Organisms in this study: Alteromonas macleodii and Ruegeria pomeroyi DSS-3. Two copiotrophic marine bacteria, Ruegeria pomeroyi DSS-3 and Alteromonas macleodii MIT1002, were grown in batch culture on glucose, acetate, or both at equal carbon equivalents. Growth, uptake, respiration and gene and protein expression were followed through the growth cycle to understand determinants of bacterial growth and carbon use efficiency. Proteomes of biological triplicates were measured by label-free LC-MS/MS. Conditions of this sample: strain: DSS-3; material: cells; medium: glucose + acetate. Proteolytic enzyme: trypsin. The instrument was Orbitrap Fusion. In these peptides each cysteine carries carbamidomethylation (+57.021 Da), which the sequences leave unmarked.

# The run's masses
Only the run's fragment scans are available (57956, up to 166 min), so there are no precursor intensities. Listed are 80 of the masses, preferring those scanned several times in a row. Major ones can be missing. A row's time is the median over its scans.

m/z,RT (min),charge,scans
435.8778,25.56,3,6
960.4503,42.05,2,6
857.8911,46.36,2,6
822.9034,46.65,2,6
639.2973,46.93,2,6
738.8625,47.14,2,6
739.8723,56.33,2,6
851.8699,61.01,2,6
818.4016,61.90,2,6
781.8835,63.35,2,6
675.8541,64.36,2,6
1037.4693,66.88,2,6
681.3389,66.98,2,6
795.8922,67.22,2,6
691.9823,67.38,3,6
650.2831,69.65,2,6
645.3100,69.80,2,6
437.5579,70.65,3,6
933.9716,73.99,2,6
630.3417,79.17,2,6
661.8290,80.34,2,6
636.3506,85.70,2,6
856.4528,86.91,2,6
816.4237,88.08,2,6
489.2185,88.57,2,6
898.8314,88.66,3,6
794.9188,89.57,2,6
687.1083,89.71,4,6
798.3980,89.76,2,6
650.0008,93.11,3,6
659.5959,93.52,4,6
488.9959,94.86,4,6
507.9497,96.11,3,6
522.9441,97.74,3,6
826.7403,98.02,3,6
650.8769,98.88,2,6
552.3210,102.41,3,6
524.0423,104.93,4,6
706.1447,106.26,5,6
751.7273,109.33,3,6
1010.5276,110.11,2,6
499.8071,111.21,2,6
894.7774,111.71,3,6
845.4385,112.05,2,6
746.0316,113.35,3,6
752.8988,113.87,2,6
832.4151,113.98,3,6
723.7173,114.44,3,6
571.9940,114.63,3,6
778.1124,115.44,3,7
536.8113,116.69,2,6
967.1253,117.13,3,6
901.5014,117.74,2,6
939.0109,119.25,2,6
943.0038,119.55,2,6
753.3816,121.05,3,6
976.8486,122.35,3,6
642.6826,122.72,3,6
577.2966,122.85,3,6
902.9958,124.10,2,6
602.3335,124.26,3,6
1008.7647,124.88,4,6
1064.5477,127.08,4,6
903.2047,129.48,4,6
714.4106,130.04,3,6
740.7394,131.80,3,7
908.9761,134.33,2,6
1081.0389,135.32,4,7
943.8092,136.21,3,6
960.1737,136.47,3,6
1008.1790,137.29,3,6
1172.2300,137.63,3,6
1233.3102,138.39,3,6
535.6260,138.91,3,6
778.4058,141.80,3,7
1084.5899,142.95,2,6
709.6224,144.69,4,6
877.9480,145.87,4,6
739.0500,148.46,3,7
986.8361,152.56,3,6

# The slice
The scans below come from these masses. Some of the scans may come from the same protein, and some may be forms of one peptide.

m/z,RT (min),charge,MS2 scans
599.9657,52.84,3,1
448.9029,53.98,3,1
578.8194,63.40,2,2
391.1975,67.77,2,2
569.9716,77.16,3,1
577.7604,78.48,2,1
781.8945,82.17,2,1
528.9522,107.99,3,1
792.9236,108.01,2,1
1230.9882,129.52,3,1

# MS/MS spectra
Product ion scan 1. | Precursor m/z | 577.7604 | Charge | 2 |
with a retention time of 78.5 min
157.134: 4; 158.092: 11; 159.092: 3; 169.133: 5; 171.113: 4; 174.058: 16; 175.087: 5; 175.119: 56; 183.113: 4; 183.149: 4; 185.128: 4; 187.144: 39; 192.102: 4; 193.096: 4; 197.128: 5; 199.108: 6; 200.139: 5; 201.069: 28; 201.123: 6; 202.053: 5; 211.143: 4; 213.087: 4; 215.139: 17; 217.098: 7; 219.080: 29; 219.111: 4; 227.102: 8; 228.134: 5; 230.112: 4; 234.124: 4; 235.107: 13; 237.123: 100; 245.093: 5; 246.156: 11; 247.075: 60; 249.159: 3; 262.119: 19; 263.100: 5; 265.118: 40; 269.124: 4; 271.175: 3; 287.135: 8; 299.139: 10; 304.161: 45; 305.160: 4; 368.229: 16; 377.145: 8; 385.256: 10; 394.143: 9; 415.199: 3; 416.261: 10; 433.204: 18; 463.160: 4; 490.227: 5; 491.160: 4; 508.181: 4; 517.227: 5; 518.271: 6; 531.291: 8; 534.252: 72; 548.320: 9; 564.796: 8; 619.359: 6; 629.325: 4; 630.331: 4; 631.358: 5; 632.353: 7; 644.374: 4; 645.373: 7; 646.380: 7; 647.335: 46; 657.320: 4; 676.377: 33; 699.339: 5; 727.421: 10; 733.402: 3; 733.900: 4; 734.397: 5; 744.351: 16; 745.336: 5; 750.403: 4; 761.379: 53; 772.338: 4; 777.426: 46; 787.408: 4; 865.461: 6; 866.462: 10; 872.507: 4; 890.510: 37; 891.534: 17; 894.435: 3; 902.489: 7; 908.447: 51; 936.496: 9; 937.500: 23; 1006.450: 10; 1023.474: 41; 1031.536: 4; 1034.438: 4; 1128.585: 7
Possible peptides:
* MDFNLTEER (confident, 99%)
From: Acyl-CoA dehydrogenase family protein (SPO0775, Q5LVC7)
Assignments:
  534.252 y4
  247.075 b2
  175.119 y1
  761.379 y6
  908.447 y7
  647.335 y5
  304.161 y2
  1023.474 y8
  187.144 internal LT-CO
  219.080 a2
  262.119 internal FN
  433.204 y3
  215.139 internal LT
  744.351 y6-NH3
  158.092 y1-NH3
  1006.450 y8-NH3
  394.143 b3
  287.135 y2-NH3
  377.145 internal DFN
  517.227 y4-NH3
  200.139 internal NL-CO
  197.128 internal LT-H2O
  490.227 internal DFNL
  228.134 internal NL
  629.325 y5-H2O
  491.160 b4-NH3
  234.124 internal FN-CO
  508.181 b4
Probable second peptide in the scan: TYLTGAYPLR, 2+, precursor 577.81. Ions: b2 265.118, y3 385.256, y4 548.320, y5 619.359, y6 676.377, y7 777.426, y8 890.510

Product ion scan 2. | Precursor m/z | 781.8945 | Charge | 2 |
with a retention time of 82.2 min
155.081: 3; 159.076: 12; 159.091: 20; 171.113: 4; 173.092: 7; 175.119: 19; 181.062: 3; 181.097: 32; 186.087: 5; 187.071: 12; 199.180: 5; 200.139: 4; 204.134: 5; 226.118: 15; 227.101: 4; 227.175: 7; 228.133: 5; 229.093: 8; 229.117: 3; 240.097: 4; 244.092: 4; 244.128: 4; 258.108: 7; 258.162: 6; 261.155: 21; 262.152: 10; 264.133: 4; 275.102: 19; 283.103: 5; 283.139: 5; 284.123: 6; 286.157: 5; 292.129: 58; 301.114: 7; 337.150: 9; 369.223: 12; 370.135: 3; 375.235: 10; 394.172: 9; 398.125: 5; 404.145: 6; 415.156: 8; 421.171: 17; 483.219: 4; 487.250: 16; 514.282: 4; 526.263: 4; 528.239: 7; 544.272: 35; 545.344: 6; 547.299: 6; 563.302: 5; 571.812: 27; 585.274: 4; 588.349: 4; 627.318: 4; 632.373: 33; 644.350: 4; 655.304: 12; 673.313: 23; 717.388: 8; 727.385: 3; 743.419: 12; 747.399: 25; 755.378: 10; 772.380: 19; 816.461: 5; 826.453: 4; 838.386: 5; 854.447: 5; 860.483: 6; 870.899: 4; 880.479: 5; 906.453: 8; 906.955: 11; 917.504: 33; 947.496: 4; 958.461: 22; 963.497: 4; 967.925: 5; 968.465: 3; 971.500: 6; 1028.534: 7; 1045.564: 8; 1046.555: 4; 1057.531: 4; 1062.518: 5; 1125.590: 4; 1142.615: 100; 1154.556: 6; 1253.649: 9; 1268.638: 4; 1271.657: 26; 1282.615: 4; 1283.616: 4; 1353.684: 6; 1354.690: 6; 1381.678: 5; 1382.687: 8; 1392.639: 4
Possible peptides:
* YQEPQGLDSGILSR (confident, 99%)
From: Lipoprotein, putative (SPO1349, Q5LTR4)
Assignments:
  1142.615 y11
  292.129 b2
  917.504 y9
  632.373 y6
  571.812 y11^2
  1271.657 y12
  747.399 y7
  175.119 y1
  275.102 b2-NH3
  421.171 b3
  226.118 internal PQ
  262.152 y2
  375.235 y3
  1253.649 y12-H2O
  1382.687 y13-NH3
  1045.564 y10
  258.108 internal QE
  227.175 internal IL
  1028.534 y10-NH3
  860.483 y8
  404.145 b3-NH3
  545.344 y5
  563.302 y11-NH3^2
  199.180 internal IL-CO
  283.139 internal PQG
  186.087 internal QG
  1125.590 y11-NH3
  227.101 internal EP
  1283.616 b12-H2O
  171.113 internal GL
  483.219 internal QEPQ
  240.097 internal QE-H2O
  264.133 a2
  514.282 y10-H2O^2
  229.117 internal LD
Probable second peptide in the scan: DANNLGIRDGQQVWVEGPEGGK, 3+, precursor 780.38. Ions: b2 187.071, y2 204.134, y3 261.155, b3 301.114, b4 415.156, y5 487.250, b5 528.239, y6 544.272, y7 673.313, y8 772.380, b8 854.447, y9 958.461, y10 1057.531, b11 1154.556, b12 1282.615, b13 1381.678

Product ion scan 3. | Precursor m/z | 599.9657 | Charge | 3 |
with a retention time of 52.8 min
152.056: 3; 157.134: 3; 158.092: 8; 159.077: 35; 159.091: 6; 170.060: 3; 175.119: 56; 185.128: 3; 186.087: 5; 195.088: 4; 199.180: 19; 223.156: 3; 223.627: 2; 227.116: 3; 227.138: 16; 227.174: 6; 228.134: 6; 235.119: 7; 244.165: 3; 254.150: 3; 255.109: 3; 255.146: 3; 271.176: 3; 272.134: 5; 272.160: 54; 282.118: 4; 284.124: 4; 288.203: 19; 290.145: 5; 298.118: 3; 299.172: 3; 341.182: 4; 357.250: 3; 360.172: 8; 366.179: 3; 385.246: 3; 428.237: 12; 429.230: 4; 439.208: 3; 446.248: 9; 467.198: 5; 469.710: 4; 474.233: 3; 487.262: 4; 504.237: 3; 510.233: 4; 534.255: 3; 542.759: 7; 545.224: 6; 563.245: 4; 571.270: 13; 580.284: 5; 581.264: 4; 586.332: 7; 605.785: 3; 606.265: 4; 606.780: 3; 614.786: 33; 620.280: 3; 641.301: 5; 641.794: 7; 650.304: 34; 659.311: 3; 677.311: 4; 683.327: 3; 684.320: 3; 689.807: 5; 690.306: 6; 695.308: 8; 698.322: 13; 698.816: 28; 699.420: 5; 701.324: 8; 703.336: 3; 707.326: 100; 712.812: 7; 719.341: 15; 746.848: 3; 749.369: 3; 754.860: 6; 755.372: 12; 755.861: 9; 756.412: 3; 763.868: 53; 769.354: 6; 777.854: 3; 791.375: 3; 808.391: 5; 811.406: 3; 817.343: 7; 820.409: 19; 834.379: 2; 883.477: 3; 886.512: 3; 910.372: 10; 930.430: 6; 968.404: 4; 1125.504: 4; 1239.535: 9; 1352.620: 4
Possible peptides:
* SALINASGHLDSADRDR (confident, 99%)
From: Acyl-CoA dehydrogenase family protein (SPO0775, Q5LVC7)
Assignments:
  707.326 y13^2
  175.119 y1
  272.160 b3
  763.868 y14^2
  159.077 b2
  650.304 y12^2
  614.786 y11^2
  698.816 y13-NH3^2
  199.180 internal LI-CO
  820.409 y15^2
  719.341 y6
  698.322 y13-H2O^2
  571.270 y10^2
  428.237 y3-H2O
  446.248 y3
  360.172 y6^2
  158.092 y1-NH3
  542.759 y9^2
  817.343 y7-NH3
  641.794 y12-NH3^2
  754.860 y14-H2O^2
  930.430 y8-NH3
  228.134 internal IN
  227.174 internal LI
  272.134 y2-H2O
  641.301 y12-H2O^2
  290.145 y2
  186.087 internal NA
  282.118 internal SGH
  195.088 internal GH
  474.233 y8^2
  811.406 y15-H2O^2
  157.134 internal AL-CO
  357.250 a4
  185.128 internal AL
  385.246 b4
  254.150 b3-H2O
  299.172 internal INA
  244.165 a3
  366.179 internal HLD
  605.785 y11-H2O^2
  223.627 y3^2

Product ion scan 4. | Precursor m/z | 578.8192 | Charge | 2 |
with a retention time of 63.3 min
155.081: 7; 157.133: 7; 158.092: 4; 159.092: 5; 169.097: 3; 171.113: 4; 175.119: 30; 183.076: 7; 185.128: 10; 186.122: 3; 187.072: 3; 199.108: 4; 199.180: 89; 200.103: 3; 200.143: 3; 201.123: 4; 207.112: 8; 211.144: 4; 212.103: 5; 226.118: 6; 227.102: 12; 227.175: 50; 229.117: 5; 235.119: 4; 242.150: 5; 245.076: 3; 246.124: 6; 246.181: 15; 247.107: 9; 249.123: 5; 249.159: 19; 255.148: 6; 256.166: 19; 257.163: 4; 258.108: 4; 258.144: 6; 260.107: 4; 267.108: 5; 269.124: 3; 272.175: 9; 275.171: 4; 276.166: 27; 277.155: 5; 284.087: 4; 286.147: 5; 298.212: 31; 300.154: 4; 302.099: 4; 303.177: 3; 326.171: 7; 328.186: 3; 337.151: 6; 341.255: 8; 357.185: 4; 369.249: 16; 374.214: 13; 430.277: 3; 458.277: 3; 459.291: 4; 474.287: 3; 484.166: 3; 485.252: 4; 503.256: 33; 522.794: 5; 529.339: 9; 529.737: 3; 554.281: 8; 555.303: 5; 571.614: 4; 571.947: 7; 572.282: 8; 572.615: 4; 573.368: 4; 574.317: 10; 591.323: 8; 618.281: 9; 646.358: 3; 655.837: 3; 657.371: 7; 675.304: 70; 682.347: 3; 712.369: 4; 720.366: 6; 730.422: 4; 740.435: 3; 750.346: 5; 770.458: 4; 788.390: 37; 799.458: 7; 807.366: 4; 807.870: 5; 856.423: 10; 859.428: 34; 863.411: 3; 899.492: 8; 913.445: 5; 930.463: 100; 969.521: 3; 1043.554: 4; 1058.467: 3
Possible peptides:
* LIAALGDEAQR (confident, 99%)
From: Acyl-CoA dehydrogenase family protein (SPO0775, Q5LVC7)
Assignments:
  930.463 y9
  199.180 a2
  675.304 y6
  227.175 b2
  788.390 y7
  859.428 y8
  503.256 y4
  298.212 b3
  175.119 y1
  256.166 internal IAA
  369.249 b4
  374.214 y3
  185.128 internal IA
  618.281 y5
  341.255 a4
  157.133 internal IA-CO
  242.150 internal ALG
  286.147 y2-NH3
  913.445 y9-NH3
  302.099 internal GDE
  158.092 y1-NH3
  284.087 internal GDE-H2O
  171.113 internal LG
  1043.554 y10
  357.185 y3-NH3
  245.076 internal DE
  303.177 y2
  200.103 internal AQ

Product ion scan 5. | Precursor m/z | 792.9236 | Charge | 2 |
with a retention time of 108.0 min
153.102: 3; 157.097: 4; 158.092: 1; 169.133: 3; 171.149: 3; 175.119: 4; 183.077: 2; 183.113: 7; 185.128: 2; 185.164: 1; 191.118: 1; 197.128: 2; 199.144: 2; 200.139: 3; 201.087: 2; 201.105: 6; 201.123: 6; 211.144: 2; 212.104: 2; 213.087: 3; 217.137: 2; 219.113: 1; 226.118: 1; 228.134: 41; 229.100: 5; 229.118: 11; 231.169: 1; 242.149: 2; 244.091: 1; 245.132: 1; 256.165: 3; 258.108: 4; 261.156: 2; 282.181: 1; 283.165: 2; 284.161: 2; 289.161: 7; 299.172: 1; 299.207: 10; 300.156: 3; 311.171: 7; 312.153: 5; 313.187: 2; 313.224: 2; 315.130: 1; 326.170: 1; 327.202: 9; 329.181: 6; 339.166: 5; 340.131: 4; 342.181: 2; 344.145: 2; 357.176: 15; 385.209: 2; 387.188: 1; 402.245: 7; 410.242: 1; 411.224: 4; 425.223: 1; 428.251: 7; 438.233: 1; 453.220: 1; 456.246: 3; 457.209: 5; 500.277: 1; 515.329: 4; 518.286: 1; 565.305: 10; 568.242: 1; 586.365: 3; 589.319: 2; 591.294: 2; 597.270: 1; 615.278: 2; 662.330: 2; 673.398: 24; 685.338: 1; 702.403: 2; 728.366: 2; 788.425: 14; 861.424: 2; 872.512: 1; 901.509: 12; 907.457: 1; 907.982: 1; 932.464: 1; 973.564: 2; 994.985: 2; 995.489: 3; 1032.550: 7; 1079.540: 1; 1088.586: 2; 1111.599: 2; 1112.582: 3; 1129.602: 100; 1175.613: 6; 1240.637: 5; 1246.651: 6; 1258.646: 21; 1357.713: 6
Possible peptides:
* AGVVEPMLDSAILGGR (confident, 99%)
From: Acyl-CoA dehydrogenase family protein (SPO0775, Q5LVC7)
Assignments:
  1129.602 y11
  228.134 b3
  673.398 y7
  1258.646 y12
  788.425 y8
  901.509 y9
  229.118 internal VE
  565.305 y11^2
  299.207 a4
  327.202 b4
  402.245 y4
  1032.550 y10
  289.161 y3
  428.251 a5
  1357.713 y13
  201.123 internal VE-CO
  201.105 internal PM-CO
  1240.637 y12-H2O
  457.209 internal VEPM
  229.100 internal PM
  175.119 y1
  157.097 internal GV
  515.329 y5
  586.365 y6
  200.139 a3
  456.246 b5
  1112.582 y11-NH3
  256.165 internal GVV
  171.149 internal VV-CO
  385.209 internal GVVE
  199.144 internal VV
  615.278 internal PMLDSA
  1111.599 y11-H2O
  185.128 internal AI
  217.137 internal ML-CO
  387.188 internal LDSA
  158.092 y1-NH3
  438.233 b5-H2O
  326.170 internal VEP
  245.132 internal ML

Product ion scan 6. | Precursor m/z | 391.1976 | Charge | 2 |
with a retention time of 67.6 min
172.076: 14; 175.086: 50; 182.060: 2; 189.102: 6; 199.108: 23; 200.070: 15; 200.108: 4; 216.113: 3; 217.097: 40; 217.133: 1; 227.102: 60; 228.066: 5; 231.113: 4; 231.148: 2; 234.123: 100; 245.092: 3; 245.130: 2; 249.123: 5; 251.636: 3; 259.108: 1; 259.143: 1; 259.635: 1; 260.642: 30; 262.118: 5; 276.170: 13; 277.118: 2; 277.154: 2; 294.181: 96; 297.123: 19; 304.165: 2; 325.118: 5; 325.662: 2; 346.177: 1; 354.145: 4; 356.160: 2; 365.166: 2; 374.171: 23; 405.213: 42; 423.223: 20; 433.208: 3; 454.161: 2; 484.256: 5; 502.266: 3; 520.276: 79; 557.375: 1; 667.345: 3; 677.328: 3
Possible peptides: unidentified

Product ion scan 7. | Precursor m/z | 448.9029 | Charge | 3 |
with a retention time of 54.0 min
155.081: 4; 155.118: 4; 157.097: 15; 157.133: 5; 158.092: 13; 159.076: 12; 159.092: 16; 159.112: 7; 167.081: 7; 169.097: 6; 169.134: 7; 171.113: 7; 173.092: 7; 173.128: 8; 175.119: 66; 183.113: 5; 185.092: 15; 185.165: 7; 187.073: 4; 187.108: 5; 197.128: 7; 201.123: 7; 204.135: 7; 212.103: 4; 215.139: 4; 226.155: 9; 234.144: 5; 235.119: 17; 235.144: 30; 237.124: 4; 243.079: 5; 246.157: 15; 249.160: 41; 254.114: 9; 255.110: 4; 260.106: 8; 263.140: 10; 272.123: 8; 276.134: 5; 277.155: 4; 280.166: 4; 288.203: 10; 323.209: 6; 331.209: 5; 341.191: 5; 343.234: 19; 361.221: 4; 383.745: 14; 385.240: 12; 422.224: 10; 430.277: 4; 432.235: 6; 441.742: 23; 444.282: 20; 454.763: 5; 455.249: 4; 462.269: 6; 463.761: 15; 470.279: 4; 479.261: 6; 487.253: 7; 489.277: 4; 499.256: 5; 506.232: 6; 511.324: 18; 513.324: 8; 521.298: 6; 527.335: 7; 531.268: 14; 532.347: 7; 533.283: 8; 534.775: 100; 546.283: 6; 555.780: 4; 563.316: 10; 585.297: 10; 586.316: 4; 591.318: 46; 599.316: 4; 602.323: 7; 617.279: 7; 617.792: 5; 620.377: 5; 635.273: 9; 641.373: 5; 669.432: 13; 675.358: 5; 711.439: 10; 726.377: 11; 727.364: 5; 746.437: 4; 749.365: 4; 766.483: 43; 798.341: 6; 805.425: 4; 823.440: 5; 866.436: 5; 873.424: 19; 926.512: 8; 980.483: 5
Possible peptides:
* YLADRYTTSVR (confident, 99%)
From: Acyl-CoA dehydrogenase family protein (SPO0775, Q5LVC7)
Assignments:
  534.775 y9^2
  175.119 y1
  591.318 y10^2
  249.160 a2
  441.742 y7^2
  158.092 y1-NH3
  726.377 y6
  563.316 y5
  462.269 y4
  546.283 y5-NH3
  506.232 internal ADRY
  499.256 y8^2
  980.483 y8-NH3
  277.155 b2
  361.221 y3

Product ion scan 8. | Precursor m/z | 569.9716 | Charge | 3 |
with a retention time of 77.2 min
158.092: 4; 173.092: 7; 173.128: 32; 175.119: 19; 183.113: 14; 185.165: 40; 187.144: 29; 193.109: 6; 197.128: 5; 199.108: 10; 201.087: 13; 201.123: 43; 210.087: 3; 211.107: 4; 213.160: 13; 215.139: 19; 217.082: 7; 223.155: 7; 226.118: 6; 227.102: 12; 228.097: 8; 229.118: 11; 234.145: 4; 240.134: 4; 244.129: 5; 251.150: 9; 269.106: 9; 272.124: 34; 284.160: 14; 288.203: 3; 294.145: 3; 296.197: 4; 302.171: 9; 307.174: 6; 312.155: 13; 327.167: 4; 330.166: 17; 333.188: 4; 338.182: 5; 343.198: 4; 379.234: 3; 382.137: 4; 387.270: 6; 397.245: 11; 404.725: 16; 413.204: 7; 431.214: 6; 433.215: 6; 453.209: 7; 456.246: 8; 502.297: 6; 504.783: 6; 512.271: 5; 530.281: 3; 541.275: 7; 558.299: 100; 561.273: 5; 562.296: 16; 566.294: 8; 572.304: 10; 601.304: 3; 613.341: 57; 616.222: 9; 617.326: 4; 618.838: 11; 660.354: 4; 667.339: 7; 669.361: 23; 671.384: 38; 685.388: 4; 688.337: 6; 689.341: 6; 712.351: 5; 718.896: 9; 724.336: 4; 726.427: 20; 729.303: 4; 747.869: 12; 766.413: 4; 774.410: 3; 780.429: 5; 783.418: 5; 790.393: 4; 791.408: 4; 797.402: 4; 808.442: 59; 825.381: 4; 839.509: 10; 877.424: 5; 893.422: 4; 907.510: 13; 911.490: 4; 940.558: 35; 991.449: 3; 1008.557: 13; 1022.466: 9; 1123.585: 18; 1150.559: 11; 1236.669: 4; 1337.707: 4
Possible peptides:
* AAEVTLDTVHLPQSAR (confident, 99%)
From: Acyl-CoA dehydrogenase family protein (SPO0775, Q5LVC7)
Assignments:
  558.299 y5
  808.442 y7
  671.384 y6
  272.124 b3
  669.361 y12^2
  175.119 y1
  1123.585 y10
  330.166 internal EVT
  404.725 y7^2
  562.296 y10^2
  312.155 internal EVT-H2O
  907.510 y8
  1008.557 y9
  618.838 y11^2
  718.896 y13^2
  541.275 y5-NH3
  453.209 internal DTVH
  504.783 y9^2
  431.214 internal TLDT
  338.182 internal TVH
  783.418 y14^2
  244.129 a3
  1337.707 y12
  1236.669 y11
  333.188 y3
  791.408 y7-NH3
  158.092 y1-NH3
  660.354 y12-H2O^2
  774.410 y14-H2O^2
Probable second peptide in the scan: HMMTDLTPEKDGQINHNMEDDVIR, 5+, precursor 568.66. Ions: b2 269.106, y2 288.203, y3 387.270, y4 502.297, b5 616.222, y5 617.326, b6 729.303, y8 991.449

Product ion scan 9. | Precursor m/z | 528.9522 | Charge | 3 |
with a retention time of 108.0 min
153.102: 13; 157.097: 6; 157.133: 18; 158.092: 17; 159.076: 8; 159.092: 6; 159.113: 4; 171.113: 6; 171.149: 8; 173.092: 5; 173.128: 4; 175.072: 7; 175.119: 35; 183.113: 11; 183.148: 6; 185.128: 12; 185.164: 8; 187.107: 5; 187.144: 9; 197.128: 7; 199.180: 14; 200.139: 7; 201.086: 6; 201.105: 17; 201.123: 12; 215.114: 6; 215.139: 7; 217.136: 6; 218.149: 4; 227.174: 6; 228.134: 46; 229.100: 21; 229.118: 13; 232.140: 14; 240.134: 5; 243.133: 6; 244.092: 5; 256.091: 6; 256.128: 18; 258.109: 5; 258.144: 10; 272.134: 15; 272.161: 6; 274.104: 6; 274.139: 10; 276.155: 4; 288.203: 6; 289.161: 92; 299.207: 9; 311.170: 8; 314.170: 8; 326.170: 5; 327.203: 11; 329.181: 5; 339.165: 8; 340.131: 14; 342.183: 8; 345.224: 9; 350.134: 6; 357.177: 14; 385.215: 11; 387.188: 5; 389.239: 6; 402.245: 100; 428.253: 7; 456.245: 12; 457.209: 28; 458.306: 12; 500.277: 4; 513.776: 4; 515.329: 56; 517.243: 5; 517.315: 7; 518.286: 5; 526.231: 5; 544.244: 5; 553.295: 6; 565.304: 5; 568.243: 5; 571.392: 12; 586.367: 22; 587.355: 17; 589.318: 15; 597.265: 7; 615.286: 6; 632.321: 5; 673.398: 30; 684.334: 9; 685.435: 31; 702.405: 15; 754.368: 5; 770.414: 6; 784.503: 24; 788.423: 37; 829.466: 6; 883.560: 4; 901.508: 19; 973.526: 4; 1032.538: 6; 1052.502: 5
Same neutral mass as scan 5, in a different charge state and at about the same time. The peaks in common include that scan's y3, y4, y5, y6, y7, y8, y9 and y11^2.
Possible peptides:
* AGVVEPMLDSAILGGR (confident, 99%)
From: Acyl-CoA dehydrogenase family protein (SPO0775, Q5LVC7)
Assignments:
  402.245 y4
  289.161 y3
  515.329 y5
  228.134 b3
  788.423 y8
  175.119 y1
  673.398 y7
  457.209 internal VEPM
  586.367 y6
  229.100 internal PM
  901.508 y9
  157.133 internal AI-CO
  158.092 y1-NH3
  201.105 internal PM-CO
  272.134 y3-NH3
  232.140 y2
  199.180 internal IL-CO
  229.118 internal VE
  456.245 b5
  201.123 internal VE-CO
  185.128 internal AI
  327.203 b4
  385.215 y4-NH3
  299.207 a4
  684.334 b7
  159.076 internal SA
  342.183 internal PML
  200.139 a3
  428.253 a5
  770.414 y8-H2O
  227.174 internal IL
  553.295 b6
  215.114 y2-NH3
  274.104 internal DSA
  171.113 internal LG
  256.091 internal DSA-H2O
  272.161 internal SAI
  157.097 internal GV
  326.170 internal VEP
  387.188 internal LDSA
  544.244 internal PMLDS
  1052.502 b11-H2O
  565.304 y11^2

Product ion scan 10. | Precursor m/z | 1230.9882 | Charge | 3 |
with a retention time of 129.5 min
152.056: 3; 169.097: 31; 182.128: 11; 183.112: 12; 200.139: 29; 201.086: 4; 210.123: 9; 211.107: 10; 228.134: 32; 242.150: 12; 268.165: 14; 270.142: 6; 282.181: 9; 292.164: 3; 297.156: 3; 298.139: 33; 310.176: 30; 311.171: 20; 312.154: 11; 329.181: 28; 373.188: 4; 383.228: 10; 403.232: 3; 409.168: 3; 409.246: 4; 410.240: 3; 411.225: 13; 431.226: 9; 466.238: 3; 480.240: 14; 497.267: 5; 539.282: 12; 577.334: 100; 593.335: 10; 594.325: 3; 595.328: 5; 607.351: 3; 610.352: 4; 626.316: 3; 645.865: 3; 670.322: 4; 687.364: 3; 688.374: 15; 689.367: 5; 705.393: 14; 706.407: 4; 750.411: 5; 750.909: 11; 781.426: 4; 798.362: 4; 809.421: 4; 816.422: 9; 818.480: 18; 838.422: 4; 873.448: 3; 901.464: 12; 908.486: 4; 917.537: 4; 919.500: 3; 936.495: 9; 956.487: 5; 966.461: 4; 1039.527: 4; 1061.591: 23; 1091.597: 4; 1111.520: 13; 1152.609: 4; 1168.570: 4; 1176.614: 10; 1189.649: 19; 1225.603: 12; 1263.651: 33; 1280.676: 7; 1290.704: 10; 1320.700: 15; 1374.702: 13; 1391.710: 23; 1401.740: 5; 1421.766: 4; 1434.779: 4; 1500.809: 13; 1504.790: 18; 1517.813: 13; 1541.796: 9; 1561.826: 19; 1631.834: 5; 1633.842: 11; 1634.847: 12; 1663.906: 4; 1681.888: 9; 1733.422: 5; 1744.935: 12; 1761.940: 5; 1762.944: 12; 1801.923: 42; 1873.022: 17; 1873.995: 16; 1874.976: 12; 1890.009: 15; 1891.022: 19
Possible peptides:
* QVTPAIIETVTHQVMLQPAEIQSDGSVLQPAVYK (confident, 98%)
From: Lipoprotein, putative (SPO1349, Q5LTR4)
Assignments:
  577.334 y5
  1801.923 y17
  298.139 internal PAE
  1263.651 y12
  228.134 b2
  169.097 internal PA
  310.176 y2
  200.139 a2
  329.181 b3
  1391.710 y13
  1061.591 y10
  311.171 b3-H2O
  1891.022 b17 isotope
  1504.790 y14
  818.480 y7
  688.374 y6-NH3
  1890.009 b17
  480.240 b5-NH3
  705.393 y6
  268.165 internal PAV
  411.225 internal PAEI
  1517.813 b14
  1500.809 b14-NH3
  1374.702 y13-NH3
  242.150 internal LQ
  901.464 y17^2
  539.282 internal PAEIQ
  1634.847 y15 isotope
  1744.935 b16-NH3
  312.154 b3-NH3
  1633.842 y15
  750.909 b14-NH3^2
  593.335 b6-NH3
  383.228 internal TPAI
  1176.614 y11
  1290.704 b12
  211.107 b2-NH3
  282.181 internal PAI
  210.123 b2-H2O
  936.495 b9-NH3
  1681.888 y31^2
  816.422 b15-NH3^2
  431.226 internal PAVY
  270.142 internal TPA
  750.411 b14-H2O^2
  956.487 y18-H2O^2
  1761.940 b16
  497.267 b5
  1401.740 b13-NH3
  1631.834 b15-NH3
  373.188 internal MLQ
  917.537 y8
  201.086 internal AE
  706.407 b7-NH3
  409.246 y3
  610.352 b6
  626.316 internal PAEIQS
  645.865 b12^2
  410.240 internal LQPA
  466.238 internal VTHQ
  297.156 internal QPA
  292.164 y2-H2O
  687.364 y13-H2O^2

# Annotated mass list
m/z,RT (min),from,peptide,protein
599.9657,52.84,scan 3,SALINASGHLDSADRDR,Acyl-CoA dehydrogenase family protein (Q5LVC7)
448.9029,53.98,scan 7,YLADRYTTSVR,Acyl-CoA dehydrogenase family protein (Q5LVC7)
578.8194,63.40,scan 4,LIAALGDEAQR,Acyl-CoA dehydrogenase family protein (Q5LVC7)
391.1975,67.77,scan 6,unlabelled,-
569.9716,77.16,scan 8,AAEVTLDTVHLPQSAR,Acyl-CoA dehydrogenase family protein (Q5LVC7)
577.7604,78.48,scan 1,MDFNLTEER,Acyl-CoA dehydrogenase family protein (Q5LVC7)
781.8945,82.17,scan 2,YQEPQGLDSGILSR,"Lipoprotein, putative (Q5LTR4)"
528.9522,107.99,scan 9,AGVVEPMLDSAILGGR,Acyl-CoA dehydrogenase family protein (Q5LVC7)
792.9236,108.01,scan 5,AGVVEPMLDSAILGGR,Acyl-CoA dehydrogenase family protein (Q5LVC7)
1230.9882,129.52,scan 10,QVTPAIIETVTHQVMLQPAEIQSDGSVLQPAVYK,"Lipoprotein, putative (Q5LTR4)"

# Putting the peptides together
- Scans 1, 3, 4, 5, 7, 8 and 9: 6 peptides of Acyl-CoA dehydrogenase family protein (SPO0775, Q5LVC7). These scans cover residues 1-9, 19-29, 81-107, 206-221 and 294-310 of its 375 residues.
- Scans 2 and 10: 2 peptides of Lipoprotein, putative (SPO1349, Q5LTR4). These scans cover residues 54-87 and 148-161 of its 175 residues.